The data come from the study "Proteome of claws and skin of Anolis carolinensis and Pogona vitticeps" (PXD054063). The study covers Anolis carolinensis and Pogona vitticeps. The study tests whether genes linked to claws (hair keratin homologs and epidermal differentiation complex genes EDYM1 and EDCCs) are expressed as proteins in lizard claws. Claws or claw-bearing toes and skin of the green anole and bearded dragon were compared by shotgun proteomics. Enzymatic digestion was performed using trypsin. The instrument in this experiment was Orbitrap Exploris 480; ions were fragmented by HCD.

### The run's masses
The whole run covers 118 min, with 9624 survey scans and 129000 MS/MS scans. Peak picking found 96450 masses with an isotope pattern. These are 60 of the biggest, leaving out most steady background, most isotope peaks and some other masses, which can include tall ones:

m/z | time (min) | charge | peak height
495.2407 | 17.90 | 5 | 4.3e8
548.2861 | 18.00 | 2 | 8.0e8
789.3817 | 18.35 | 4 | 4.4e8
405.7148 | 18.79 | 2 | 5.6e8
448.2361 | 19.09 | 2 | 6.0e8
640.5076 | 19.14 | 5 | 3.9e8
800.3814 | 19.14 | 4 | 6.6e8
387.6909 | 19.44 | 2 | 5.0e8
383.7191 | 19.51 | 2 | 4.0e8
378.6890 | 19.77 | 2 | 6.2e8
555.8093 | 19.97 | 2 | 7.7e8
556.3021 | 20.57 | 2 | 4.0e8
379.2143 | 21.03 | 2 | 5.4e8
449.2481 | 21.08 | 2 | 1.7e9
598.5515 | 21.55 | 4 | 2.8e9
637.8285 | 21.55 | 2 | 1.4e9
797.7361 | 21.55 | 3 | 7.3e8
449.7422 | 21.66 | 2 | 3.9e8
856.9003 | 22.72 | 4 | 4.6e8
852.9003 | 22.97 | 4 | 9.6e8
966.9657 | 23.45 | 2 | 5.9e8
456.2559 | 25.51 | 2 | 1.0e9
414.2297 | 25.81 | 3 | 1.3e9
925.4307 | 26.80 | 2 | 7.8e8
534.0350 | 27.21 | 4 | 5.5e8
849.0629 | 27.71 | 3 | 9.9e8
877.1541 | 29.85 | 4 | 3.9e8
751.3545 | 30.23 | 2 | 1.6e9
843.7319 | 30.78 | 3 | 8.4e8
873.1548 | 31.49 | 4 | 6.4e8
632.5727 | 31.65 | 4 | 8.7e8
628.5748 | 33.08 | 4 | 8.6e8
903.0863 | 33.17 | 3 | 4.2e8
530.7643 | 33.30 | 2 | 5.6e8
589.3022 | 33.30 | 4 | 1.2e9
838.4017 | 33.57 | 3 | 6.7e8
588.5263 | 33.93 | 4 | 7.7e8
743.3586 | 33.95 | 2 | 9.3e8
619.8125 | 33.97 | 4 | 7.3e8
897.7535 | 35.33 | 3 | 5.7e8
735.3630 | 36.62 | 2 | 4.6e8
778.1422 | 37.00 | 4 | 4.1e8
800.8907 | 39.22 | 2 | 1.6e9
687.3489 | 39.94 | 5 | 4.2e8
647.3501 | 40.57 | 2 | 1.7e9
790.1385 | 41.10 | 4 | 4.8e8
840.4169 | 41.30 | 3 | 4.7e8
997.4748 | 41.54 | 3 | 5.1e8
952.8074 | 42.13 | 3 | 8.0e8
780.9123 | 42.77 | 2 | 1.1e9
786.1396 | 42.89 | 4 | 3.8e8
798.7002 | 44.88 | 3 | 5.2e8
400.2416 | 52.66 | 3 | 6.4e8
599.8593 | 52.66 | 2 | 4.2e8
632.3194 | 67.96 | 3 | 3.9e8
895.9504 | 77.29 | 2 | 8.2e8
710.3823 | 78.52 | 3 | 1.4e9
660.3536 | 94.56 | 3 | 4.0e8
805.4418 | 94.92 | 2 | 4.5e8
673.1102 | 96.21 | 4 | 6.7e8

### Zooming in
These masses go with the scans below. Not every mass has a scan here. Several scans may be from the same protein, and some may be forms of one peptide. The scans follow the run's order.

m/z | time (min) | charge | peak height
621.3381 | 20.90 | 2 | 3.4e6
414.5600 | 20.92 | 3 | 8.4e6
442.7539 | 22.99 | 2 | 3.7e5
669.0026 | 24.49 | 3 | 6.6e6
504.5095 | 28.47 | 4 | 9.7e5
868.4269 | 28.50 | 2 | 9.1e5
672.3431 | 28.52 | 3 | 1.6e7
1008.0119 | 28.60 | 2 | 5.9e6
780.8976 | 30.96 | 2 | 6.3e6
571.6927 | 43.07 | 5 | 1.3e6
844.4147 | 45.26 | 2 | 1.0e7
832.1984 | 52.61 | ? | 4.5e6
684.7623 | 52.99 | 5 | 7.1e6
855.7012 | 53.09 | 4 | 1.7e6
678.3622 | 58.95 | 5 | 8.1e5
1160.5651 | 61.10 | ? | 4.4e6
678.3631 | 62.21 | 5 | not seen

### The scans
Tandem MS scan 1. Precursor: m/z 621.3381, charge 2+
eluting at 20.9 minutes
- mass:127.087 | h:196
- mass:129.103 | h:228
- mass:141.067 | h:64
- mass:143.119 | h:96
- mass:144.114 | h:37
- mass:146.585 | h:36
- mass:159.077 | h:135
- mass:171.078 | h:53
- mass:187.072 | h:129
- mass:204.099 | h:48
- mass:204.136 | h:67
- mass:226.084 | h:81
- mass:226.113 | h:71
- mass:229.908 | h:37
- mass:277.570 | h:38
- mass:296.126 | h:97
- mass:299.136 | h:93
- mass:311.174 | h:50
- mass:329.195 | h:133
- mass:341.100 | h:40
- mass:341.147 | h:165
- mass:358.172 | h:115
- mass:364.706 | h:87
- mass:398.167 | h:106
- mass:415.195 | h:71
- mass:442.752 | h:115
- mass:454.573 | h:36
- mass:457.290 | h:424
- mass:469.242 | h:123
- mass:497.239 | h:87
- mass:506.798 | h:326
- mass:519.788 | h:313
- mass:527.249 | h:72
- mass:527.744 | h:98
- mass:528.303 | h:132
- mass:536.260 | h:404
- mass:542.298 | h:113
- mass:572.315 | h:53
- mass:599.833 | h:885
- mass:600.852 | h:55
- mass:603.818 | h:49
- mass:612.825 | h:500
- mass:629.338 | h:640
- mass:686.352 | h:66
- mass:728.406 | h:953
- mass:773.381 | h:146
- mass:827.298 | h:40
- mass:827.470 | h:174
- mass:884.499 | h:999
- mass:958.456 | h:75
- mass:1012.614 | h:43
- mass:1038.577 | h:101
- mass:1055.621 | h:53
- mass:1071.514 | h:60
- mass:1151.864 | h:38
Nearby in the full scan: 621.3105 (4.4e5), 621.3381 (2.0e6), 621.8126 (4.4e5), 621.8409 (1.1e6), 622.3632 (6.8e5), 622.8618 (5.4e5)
Suggested sequence: GEK[Carbamyl]GVVGDKGPR
P(correct): 90%
Competing matches: n/a
Fragment matches: 159.077 -> a2, 187.072 -> b2, 329.195 -> y3, 341.147 -> b3-NH3, 358.172 -> b3, 364.706 -> y7++, 398.167 -> b4-NH3, 415.195 -> b4, 442.752 -> y9++, 457.290 -> y4, 497.239 -> b5-NH3, 519.788 -> y10-NH3++, 528.303 -> y10++, 572.315 -> y5, 612.825 -> precursor-NH3++, 629.338 -> y6, 728.406 -> y7, 827.470 -> y8, 884.499 -> y9, 1038.577 -> y10-NH3

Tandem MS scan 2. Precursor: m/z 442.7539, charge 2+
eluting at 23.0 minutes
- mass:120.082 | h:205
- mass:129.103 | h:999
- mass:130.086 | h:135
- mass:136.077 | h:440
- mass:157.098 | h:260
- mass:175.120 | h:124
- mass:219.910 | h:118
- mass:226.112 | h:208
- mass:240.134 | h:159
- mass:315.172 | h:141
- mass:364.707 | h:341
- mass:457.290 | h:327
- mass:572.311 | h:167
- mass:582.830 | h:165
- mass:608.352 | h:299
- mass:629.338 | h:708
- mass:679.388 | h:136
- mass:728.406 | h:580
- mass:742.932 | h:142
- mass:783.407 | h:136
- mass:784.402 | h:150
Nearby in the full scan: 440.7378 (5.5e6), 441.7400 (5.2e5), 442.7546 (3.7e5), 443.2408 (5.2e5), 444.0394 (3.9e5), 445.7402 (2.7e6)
Against scan 1, this peptide measures about 357.17 Da lighter. Recurring here: scan 1's y4, y5, y6, y7 and y7++.
Suggested sequence: GVVGDKGPR
P(correct): 99%
Competing matches: n/a
Fragment matches: 129.103 -> a2, 157.098 -> b2, 175.120 -> y1, 315.172 -> y6++, 364.707 -> y7++, 457.290 -> y4, 572.311 -> y5, 629.338 -> y6, 728.406 -> y7

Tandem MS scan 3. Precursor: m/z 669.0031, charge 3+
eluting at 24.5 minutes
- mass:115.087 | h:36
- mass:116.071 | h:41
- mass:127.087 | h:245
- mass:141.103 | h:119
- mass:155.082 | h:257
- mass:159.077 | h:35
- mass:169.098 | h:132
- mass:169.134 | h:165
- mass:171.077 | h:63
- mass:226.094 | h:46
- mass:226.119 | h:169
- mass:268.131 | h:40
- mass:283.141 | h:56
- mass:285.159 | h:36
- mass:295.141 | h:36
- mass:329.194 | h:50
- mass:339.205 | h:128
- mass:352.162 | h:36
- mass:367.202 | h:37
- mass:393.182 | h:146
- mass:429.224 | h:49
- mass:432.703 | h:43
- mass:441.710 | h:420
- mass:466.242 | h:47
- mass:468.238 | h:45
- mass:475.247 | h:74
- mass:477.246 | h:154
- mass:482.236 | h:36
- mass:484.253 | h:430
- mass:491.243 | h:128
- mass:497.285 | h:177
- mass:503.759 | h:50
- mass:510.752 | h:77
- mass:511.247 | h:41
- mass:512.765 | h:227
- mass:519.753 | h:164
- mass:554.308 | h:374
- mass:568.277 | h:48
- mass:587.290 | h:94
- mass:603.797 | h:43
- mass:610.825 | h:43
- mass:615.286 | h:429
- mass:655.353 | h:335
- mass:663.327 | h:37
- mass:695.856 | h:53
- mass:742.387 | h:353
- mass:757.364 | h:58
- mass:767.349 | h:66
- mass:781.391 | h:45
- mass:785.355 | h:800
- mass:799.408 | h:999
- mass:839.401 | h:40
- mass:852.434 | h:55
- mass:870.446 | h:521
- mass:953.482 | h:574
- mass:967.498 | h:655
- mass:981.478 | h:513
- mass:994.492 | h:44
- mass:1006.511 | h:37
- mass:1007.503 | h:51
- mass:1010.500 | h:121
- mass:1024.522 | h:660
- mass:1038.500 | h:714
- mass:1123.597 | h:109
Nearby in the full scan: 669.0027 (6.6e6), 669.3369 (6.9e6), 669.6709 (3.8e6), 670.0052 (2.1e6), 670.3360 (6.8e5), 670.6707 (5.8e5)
Suggested sequence: TGNRGEP[Oxidation]GPVGPAGSTGPAGPR
P(correct): 75%
Competing matches: n/a
Fragment matches: 127.087 -> int(GP-CO), 141.103 -> int(PA-CO), 155.082 -> int(GP), 159.077 -> b2, 169.098 -> int(PA), 171.077 -> int(P[Oxidation]G), 226.119 -> int(GPA), 268.131 -> int(P[Oxidation]GP), 283.141 -> int(GPAG), 329.194 -> y3, 367.202 -> int(P[Oxidation]GPV), 393.182 -> b8++, 429.224 -> b4, 432.703 -> b9-H2O++, 441.710 -> b9++, 475.247 -> y11-H2O++, 482.236 -> b10-H2O++, 484.253 -> y11++, 491.243 -> b10++, 497.285 -> y5, 503.759 -> y12-H2O++, 510.752 -> b11-H2O++, 512.765 -> y12++, 519.753 -> b11++, 554.308 -> y6, 568.277 -> b12++, 587.290 -> a6, 603.797 -> b13++, 610.825 -> y14++, 615.286 -> b6, 655.353 -> y7, 663.327 -> precursor-NH3+++, 695.856 -> y16++, 742.387 -> y8, 757.364 -> a8, 767.349 -> b8-H2O, 781.391 -> y9-H2O, 785.355 -> b8, 799.408 -> y9, 852.434 -> y10-H2O, 870.446 -> y10, 953.482 -> a10, 967.498 -> y11, 981.478 -> b10, 1006.511 -> y12-H2O, 1007.503 -> y12-NH3, 1010.500 -> a11, 1024.522 -> y12, 1038.500 -> b11, 1123.597 -> y13

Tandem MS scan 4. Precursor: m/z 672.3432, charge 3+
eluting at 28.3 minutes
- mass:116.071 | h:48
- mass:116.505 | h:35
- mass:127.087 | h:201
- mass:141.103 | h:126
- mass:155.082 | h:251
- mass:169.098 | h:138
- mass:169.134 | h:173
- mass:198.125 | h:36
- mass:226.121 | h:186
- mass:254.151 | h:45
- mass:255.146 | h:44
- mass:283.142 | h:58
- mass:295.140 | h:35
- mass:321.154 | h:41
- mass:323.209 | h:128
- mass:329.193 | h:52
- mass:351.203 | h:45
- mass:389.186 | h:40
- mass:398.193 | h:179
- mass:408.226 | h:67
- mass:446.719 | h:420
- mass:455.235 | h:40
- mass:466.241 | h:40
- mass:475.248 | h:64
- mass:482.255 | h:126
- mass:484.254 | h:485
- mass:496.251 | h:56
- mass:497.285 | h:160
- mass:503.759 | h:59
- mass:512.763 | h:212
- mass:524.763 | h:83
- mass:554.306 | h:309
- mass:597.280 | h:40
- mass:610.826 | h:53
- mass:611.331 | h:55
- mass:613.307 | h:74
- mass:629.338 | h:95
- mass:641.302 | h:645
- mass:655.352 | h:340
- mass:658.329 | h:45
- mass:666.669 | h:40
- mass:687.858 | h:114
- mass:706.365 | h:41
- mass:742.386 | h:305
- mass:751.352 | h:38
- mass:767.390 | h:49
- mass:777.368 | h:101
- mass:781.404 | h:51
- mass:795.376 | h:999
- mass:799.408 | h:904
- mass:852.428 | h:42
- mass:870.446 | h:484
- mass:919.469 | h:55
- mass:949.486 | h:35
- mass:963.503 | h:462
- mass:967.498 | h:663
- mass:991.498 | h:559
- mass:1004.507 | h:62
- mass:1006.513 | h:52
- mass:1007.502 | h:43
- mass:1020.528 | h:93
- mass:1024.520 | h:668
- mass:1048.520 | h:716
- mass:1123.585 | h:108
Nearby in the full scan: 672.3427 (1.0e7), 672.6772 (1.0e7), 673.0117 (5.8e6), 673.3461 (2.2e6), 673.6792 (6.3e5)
Suggested sequence: [Delta:H(2)C(2)]-TGNRGEPGPVGPAGSTGPAGPR
P(correct): 85%
Competing matches: n/a
Fragment matches: 127.087 -> int(PG-CO), 141.103 -> int(PA-CO), 155.082 -> int(PG), 169.098 -> int(PA), 226.121 -> int(GPA), 254.151 -> int(GPV), 255.146 -> y2-NH3, 283.142 -> int(GPAG), 321.154 -> b6++, 329.193 -> y3, 351.203 -> int(PGPV), 389.186 -> b8-H2O++, 398.193 -> b8++, 408.226 -> int(PGPVG), 446.719 -> b9++, 455.235 -> b4, 475.248 -> y11-H2O++, 484.254 -> y11++, 496.251 -> b10++, 497.285 -> y5, 503.759 -> y12-H2O++, 512.763 -> y12++, 524.763 -> b11++, 554.306 -> y6, 610.826 -> y14++, 611.331 -> y14++ M+1, 613.307 -> a6, 641.302 -> b6, 655.352 -> y7, 666.669 -> precursor-NH3+++, 687.858 -> y16++, 742.386 -> y8, 751.352 -> b17-NH3++, 777.368 -> b8-H2O, 781.404 -> y9-H2O, 795.376 -> b8, 799.408 -> y9, 852.428 -> y10-H2O, 870.446 -> y10, 949.486 -> y11-H2O, 963.503 -> a10, 967.498 -> y11, 991.498 -> b10, 1006.513 -> y12-H2O, 1007.502 -> y12-NH3, 1020.528 -> a11, 1024.520 -> y12, 1048.520 -> b11, 1123.585 -> y13

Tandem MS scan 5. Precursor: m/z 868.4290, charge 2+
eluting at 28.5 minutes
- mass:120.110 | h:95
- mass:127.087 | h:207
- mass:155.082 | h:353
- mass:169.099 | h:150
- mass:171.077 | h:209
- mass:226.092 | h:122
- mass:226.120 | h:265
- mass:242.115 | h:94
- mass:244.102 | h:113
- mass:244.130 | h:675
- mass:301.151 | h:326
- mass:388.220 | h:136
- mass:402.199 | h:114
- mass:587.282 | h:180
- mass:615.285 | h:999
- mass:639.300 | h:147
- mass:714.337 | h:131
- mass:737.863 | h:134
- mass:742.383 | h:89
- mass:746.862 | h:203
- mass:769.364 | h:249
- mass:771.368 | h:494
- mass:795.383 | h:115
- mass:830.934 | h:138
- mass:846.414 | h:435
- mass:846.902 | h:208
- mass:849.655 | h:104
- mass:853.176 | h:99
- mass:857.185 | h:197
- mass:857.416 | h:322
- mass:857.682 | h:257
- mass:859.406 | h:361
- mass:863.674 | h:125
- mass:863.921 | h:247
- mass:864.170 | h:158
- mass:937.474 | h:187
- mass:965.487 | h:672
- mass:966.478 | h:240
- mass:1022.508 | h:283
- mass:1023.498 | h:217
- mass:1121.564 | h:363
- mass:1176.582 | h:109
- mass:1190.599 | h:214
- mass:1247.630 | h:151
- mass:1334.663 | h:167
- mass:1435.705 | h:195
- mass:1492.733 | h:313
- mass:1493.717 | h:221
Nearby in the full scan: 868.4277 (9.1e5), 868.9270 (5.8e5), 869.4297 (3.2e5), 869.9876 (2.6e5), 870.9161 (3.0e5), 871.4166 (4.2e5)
Suggested sequence: TGNRGEPGPVGPAGSTGPAG
P(correct): 99%
Competing matches: n/a
Fragment matches: 127.087 -> int(PG-CO), 155.082 -> int(PG), 169.099 -> int(PA), 226.120 -> y3-H2O, 244.130 -> y3, 301.151 -> y4, 402.199 -> y5, 587.282 -> b13-NH3++, 615.285 -> b6, 714.337 -> y9, 737.863 -> b17-H2O++, 746.862 -> b17++, 769.364 -> b8, 771.368 -> y10, 795.383 -> b18++, 859.406 -> precursor-H2O++, 965.487 -> b10, 1022.508 -> b11, 1121.564 -> y14, 1190.599 -> b13, 1247.630 -> b14, 1334.663 -> b15, 1435.705 -> b16, 1492.733 -> b17

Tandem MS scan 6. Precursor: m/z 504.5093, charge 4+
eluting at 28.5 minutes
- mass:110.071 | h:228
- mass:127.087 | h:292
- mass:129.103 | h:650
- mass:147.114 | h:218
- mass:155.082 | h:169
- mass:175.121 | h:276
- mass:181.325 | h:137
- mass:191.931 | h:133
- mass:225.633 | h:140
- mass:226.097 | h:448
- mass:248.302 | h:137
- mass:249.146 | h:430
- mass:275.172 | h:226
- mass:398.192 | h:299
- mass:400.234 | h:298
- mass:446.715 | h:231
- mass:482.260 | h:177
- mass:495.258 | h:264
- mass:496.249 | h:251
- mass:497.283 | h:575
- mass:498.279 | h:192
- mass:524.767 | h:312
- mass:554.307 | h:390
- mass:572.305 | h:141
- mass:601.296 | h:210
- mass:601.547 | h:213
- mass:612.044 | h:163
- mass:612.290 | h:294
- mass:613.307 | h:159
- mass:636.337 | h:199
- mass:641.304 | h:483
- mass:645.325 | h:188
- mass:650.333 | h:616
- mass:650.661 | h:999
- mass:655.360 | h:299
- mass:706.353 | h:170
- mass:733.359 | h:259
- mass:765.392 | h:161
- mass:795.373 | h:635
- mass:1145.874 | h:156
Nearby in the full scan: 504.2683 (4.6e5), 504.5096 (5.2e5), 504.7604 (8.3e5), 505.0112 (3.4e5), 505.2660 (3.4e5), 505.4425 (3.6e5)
Suggested sequence: [Delta:H(2)C(2)]-TGNRGEPGPVGPAGSTGPAGPR
P(correct): 35%
Competing matches: n/a
Fragment matches: 175.121 -> y1, 249.146 -> y5++, 398.192 -> b8++, 400.234 -> y4, 446.715 -> b9++, 496.249 -> b10++, 497.283 -> y5, 524.767 -> b11++, 554.307 -> y6, 613.307 -> a6, 641.304 -> b6, 655.360 -> y7, 795.373 -> b8

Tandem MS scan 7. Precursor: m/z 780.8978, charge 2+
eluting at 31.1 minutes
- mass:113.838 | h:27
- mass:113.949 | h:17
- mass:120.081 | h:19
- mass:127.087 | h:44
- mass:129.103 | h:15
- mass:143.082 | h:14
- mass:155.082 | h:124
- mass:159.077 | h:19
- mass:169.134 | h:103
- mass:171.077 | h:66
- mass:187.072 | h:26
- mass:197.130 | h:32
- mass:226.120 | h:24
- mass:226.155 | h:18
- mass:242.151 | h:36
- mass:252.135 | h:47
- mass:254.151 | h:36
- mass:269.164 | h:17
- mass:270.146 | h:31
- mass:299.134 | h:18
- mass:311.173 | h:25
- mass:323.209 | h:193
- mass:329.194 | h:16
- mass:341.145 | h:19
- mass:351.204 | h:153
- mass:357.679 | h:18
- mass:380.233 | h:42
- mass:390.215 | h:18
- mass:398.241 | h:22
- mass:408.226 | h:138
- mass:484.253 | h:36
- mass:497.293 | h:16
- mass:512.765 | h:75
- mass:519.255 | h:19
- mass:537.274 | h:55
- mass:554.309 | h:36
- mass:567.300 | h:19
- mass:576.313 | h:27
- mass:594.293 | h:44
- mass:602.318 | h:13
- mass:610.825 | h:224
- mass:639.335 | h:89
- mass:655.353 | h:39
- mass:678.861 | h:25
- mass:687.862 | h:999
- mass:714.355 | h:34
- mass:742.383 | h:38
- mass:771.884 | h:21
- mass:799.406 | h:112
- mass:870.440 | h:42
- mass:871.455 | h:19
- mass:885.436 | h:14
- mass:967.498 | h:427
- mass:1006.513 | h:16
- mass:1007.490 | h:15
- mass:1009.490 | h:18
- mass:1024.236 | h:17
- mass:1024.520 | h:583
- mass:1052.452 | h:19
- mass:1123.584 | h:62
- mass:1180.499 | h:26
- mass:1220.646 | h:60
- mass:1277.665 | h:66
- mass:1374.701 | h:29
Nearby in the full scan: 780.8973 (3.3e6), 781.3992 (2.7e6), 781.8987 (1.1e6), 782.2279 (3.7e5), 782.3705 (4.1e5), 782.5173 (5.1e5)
Against scan 4, this peptide measures about 454.23 Da lighter. The peaks in common include scan 4's y10, y11, y11++, y12, y12++, y13, y14++ and y16++. Moved by the same mass: scan 4's b6 to 187.072 (b2 here), b8 to 341.145 (b4 here), b10 to 537.274 (b6 here), b11 to 594.293 (b7 here).
Suggested sequence: GEPGPVGPAGSTGPAGPR
P(correct): 99%
Competing matches: n/a
Fragment matches: 127.087 -> int(PG-CO), 155.082 -> int(PG), 159.077 -> a2, 169.134 -> int(PV-CO), 187.072 -> b2, 197.130 -> int(PV), 226.120 -> int(GPA), 252.135 -> int(PGP), 254.151 -> int(GPV), 311.173 -> int(GPVG), 329.194 -> y3, 341.145 -> b4, 351.204 -> int(PGPV), 408.226 -> int(PGPVG), 484.253 -> y11++, 512.765 -> y12++, 519.255 -> b6-H2O, 537.274 -> b6, 554.309 -> y6, 594.293 -> b7, 602.318 -> y14-NH3++, 610.825 -> y14++, 639.335 -> y15++, 655.353 -> y7, 678.861 -> y16-H2O++, 687.862 -> y16++, 742.383 -> y8, 771.884 -> precursor-H2O++, 799.406 -> y9, 870.440 -> y10, 967.498 -> y11, 1006.513 -> y12-H2O, 1007.490 -> b12, 1024.520 -> y12, 1123.584 -> y13, 1220.646 -> y14, 1277.665 -> y15, 1374.701 -> y16

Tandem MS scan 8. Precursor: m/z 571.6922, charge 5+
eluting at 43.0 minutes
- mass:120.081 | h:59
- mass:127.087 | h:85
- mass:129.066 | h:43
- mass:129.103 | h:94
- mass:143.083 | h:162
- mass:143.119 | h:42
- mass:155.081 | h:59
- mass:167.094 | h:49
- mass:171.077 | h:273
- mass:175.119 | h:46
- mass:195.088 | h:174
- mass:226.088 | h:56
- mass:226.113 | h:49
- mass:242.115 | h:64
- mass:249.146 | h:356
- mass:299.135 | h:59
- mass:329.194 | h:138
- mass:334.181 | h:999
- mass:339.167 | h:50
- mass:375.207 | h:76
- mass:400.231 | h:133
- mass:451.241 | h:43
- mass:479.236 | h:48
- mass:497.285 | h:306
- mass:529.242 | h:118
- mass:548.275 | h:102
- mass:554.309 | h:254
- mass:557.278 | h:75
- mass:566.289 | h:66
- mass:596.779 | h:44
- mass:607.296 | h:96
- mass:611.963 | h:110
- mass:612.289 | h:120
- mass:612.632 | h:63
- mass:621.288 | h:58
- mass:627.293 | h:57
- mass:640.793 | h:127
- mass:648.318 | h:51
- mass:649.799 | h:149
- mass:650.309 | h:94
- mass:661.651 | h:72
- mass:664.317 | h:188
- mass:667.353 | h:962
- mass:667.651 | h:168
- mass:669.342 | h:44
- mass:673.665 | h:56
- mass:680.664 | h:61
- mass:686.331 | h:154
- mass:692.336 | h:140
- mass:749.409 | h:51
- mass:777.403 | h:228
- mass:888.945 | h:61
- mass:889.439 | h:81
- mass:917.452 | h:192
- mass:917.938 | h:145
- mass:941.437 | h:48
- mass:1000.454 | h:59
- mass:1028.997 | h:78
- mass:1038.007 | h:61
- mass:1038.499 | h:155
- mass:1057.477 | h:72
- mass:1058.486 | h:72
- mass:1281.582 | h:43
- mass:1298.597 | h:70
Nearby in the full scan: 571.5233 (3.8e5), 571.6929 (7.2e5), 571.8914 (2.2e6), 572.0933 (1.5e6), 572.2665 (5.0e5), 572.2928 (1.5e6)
Suggested sequence: GHNGLQGLP[Oxidation]GIAGHHGEQGPSGIP[Oxidation]GPAGPR
P(correct): 65%
Competing matches: n/a
Fragment matches: 127.087 -> int(GP-CO), 129.066 -> int(AG), 143.083 -> int(P[Oxidation]G-CO), 155.081 -> int(GP), 167.094 -> a2, 171.077 -> int(P[Oxidation]G), 175.119 -> y1, 195.088 -> b2, 242.115 -> int(GPS), 249.146 -> y5++, 299.135 -> int(GPSG), 329.194 -> y3, 334.181 -> y7++, 339.167 -> int(P[Oxidation]GPA), 400.231 -> y4, 451.241 -> a5, 479.236 -> b5, 497.285 -> y5, 554.309 -> y6, 607.296 -> b6, 611.963 -> b19+++, 664.317 -> b7, 667.353 -> y7, 692.336 -> b22+++, 749.409 -> a8, 777.403 -> b8, 888.945 -> b18++, 917.452 -> b19++, 1028.997 -> b22-H2O++, 1038.007 -> b22++

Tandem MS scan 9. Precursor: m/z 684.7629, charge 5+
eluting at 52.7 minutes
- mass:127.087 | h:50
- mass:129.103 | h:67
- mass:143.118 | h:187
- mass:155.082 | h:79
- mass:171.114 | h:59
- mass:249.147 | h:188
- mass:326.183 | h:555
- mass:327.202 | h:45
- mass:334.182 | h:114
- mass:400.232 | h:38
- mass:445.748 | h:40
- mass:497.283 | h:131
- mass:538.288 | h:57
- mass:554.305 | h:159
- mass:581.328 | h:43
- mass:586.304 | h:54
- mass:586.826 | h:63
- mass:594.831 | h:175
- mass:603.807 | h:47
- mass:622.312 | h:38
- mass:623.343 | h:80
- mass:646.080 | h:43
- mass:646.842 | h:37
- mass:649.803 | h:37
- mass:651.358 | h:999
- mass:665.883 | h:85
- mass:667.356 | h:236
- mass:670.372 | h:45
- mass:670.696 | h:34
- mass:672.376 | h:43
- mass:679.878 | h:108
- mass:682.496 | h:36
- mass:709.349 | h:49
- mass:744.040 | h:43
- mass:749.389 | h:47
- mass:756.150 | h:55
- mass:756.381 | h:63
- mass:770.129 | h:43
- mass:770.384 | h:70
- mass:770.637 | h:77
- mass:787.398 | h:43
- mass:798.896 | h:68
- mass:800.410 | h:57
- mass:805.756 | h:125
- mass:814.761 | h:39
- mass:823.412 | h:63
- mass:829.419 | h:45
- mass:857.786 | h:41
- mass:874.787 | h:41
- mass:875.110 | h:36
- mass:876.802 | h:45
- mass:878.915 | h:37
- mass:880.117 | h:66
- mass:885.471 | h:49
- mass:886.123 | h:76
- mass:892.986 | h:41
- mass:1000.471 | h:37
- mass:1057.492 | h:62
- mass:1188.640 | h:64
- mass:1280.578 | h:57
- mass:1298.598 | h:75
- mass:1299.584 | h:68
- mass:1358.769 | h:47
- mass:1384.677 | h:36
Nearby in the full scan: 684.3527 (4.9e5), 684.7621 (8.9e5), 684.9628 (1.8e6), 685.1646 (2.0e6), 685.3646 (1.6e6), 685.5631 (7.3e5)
Suggested sequence: GLP[Oxidation]GLKGHNGLQGLP[Oxidation]GIAGHHGEQGPSGIPGPAGPR
P(correct): 30%
Competing matches: n/a
Fragment matches: 127.087 -> int(GP-CO), 143.118 -> a2, 155.082 -> int(GP), 171.114 -> b2, 249.147 -> y5++, 326.183 -> y7++, 400.232 -> y4, 445.748 -> b9++, 497.283 -> y5, 554.305 -> y6, 586.304 -> b12-NH3++, 594.831 -> b12++, 623.343 -> b13++, 651.358 -> y7, 679.878 -> b14++, 744.040 -> b23+++, 787.398 -> y25+++, 805.756 -> b25+++, 885.471 -> b19++, 886.123 -> b28+++, 1188.640 -> b12, 1358.769 -> b14

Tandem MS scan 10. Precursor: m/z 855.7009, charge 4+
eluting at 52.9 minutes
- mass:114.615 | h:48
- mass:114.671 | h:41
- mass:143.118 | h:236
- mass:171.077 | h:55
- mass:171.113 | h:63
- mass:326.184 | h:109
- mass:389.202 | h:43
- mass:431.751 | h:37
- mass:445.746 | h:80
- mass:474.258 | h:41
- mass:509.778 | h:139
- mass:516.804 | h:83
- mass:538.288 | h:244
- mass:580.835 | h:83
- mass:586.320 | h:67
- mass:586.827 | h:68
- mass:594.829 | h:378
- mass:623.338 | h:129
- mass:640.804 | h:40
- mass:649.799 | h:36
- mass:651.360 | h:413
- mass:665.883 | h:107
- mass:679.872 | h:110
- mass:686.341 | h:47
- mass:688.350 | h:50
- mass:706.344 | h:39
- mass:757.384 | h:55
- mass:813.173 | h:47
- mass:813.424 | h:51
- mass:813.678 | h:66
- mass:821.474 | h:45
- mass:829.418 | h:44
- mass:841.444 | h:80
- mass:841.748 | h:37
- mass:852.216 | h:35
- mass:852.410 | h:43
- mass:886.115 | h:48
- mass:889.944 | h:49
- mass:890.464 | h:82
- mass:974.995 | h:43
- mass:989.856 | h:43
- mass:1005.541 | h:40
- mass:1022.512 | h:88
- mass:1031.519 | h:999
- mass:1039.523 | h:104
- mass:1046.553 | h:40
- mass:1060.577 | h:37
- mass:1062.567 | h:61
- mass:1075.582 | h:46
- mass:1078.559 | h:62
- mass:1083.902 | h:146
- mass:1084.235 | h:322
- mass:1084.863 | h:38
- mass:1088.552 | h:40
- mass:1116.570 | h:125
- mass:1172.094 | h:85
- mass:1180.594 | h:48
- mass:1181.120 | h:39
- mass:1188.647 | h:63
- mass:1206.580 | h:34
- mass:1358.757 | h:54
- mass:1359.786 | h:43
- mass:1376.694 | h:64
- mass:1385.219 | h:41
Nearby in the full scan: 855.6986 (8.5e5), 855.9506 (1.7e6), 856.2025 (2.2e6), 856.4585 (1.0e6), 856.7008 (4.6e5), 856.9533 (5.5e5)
Suggested sequence: GLP[Oxidation]GLKGHNGLQGLP[Oxidation]GIAGHHGEQGPSGIPGPAGPR
P(correct): 35%
Competing matches: n/a
Fragment matches: 143.118 -> a2, 171.077 -> int(P[Oxidation]G), 171.113 -> b2, 326.184 -> y7++, 445.746 -> b9++, 474.258 -> b10++, 586.320 -> b12-NH3++, 594.829 -> b12++, 623.338 -> b13++, 651.360 -> y7, 679.872 -> b14++, 757.384 -> y16++, 813.173 -> y34++++, 813.424 -> y34++++ M+1, 813.678 -> y34++++ M+2, 821.474 -> y9, 841.444 -> y35++++, 886.115 -> b28+++, 889.944 -> y19++, 974.995 -> y21++, 1005.541 -> y11, 1022.512 -> y22-H2O++, 1031.519 -> y22++, 1060.577 -> b11, 1062.567 -> y12, 1083.902 -> y34+++, 1084.235 -> y34+++ M+1, 1116.570 -> y24++, 1172.094 -> y25-NH3++, 1180.594 -> y25++, 1188.647 -> b12, 1358.757 -> b14, 1376.694 -> y15, 1385.219 -> b29++

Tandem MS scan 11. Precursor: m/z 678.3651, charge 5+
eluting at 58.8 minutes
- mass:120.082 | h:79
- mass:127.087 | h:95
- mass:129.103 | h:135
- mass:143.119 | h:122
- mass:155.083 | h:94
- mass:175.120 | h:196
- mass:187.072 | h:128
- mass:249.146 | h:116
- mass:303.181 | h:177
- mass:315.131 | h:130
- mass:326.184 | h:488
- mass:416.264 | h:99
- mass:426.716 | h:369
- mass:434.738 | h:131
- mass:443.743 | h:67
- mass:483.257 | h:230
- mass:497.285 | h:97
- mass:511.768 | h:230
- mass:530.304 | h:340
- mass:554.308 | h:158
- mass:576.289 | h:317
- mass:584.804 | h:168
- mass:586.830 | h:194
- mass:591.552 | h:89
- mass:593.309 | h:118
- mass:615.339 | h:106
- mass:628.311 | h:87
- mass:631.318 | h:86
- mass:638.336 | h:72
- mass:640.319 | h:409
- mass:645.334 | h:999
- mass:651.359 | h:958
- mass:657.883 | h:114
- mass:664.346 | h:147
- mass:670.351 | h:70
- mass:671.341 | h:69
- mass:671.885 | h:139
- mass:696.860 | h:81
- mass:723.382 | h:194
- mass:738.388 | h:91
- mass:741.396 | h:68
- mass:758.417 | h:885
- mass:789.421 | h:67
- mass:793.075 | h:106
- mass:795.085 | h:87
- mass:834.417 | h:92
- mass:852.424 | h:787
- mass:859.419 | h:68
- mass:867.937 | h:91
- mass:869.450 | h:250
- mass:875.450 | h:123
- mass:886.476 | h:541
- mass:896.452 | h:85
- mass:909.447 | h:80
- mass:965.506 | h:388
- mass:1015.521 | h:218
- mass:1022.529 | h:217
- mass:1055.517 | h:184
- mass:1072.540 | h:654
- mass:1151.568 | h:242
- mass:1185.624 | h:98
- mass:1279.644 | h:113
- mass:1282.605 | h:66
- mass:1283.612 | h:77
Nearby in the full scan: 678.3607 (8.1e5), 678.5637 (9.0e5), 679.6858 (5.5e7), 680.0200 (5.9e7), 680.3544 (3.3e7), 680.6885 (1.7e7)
Suggested sequence: GLPGLKGHNGLQGLPGIAGHHGEQGPSGIPGPAGPR
P(correct): 90%
Competing matches: n/a
Fragment matches: 143.119 -> a2, 175.120 -> y1, 249.146 -> y5++, 315.131 -> int(GEQ), 326.184 -> y7++, 497.285 -> y5, 554.308 -> y6, 586.830 -> b12++, 615.339 -> b13++, 631.318 -> y20+++, 651.359 -> y7, 671.885 -> b14++, 795.085 -> b25+++, 875.450 -> b28+++

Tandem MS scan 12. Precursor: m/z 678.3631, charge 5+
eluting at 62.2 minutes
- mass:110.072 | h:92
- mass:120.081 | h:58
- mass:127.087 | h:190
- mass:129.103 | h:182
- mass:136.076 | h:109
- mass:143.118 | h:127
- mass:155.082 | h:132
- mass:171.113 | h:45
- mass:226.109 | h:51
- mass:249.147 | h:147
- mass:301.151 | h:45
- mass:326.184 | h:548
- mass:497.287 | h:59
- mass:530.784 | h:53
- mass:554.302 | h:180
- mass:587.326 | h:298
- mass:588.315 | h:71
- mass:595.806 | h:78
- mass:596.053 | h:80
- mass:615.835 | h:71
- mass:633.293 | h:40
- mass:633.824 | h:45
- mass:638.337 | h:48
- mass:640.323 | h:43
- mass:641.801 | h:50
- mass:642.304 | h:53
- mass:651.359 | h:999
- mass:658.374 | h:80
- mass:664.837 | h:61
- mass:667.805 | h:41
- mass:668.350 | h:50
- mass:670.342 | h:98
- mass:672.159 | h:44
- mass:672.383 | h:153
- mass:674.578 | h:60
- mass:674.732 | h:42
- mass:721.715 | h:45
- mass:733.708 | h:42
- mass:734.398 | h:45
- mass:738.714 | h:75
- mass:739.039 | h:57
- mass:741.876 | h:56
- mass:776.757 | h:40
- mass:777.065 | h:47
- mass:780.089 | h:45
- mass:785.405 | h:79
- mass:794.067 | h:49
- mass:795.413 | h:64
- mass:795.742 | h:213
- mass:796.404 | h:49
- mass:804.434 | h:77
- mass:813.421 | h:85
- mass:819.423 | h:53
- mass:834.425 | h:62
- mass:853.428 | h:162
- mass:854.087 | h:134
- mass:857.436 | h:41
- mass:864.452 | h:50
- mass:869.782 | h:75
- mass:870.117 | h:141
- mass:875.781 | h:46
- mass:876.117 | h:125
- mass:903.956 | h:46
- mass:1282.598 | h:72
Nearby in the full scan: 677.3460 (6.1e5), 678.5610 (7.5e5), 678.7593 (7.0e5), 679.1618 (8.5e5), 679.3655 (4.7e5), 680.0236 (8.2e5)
Same precursor as scan 11, but 3 min later. The peaks in common include scan 11's y5, y5++, y6, y7 and y7++.
Suggested sequence: GLPGLKGHNGLQGLPGIAGHHGEQGPSGIPGPAGPR
P(correct): 60%
Competing matches: n/a
Fragment matches: 110.072 -> immonium H, 143.118 -> a2, 171.113 -> b2, 249.147 -> y5++, 326.184 -> y7++, 497.287 -> y5, 554.302 -> y6, 651.359 -> y7, 804.434 -> y9-NH3

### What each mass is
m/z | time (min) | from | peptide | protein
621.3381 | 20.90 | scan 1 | GEK[Carbamyl]GVVGDKGPR | COL1A2
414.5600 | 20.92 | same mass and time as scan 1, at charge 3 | GEK[Carbamyl]GVVGDKGPR | COL1A2
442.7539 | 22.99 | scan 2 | GVVGDKGPR | COL1A2
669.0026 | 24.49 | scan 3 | TGNRGEP[Oxidation]GPVGPAGSTGPAGPR (uncertain) | COL1A2, if the peptide is right
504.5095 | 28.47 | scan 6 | [Delta:H(2)C(2)]-TGNRGEPGPVGPAGSTGPAGPR (only a guess) | COL1A2, if the peptide is right
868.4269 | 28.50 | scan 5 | TGNRGEPGPVGPAGSTGPAG | COL1A2
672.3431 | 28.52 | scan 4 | [Delta:H(2)C(2)]-TGNRGEPGPVGPAGSTGPAGPR | COL1A2
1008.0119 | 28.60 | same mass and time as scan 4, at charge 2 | [Delta:H(2)C(2)]-TGNRGEPGPVGPAGSTGPAGPR | COL1A2
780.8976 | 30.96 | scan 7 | GEPGPVGPAGSTGPAGPR | COL1A2
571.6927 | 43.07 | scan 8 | GHNGLQGLP[Oxidation]GIAGHHGEQGPSGIP[Oxidation]GPAGPR (uncertain) | COL1A2, if the peptide is right
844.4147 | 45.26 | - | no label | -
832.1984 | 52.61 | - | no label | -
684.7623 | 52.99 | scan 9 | GLP[Oxidation]GLKGHNGLQGLP[Oxidation]GIAGHHGEQGPSGIPGPAGPR (only a guess) | COL1A2, if the peptide is right
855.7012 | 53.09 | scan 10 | GLP[Oxidation]GLKGHNGLQGLP[Oxidation]GIAGHHGEQGPSGIPGPAGPR (only a guess) | COL1A2, if the peptide is right
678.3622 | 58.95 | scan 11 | GLPGLKGHNGLQGLPGIAGHHGEQGPSGIPGPAGPR | COL1A2
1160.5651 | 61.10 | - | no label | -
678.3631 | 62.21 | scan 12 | GLPGLKGHNGLQGLPGIAGHHGEQGPSGIPGPAGPR (uncertain) | COL1A2, if the peptide is right

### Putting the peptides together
- Scans 1, 2, 4, 5, 7 and 11: 6 peptides of Collagen alpha-2(I) chain (COL1A2, A0ABM5GML4). These scans cover residues 956-977 and 987-1034 of its 1345 residues. Scans 3, 6, 8, 9, 10 and 12 may belong here too.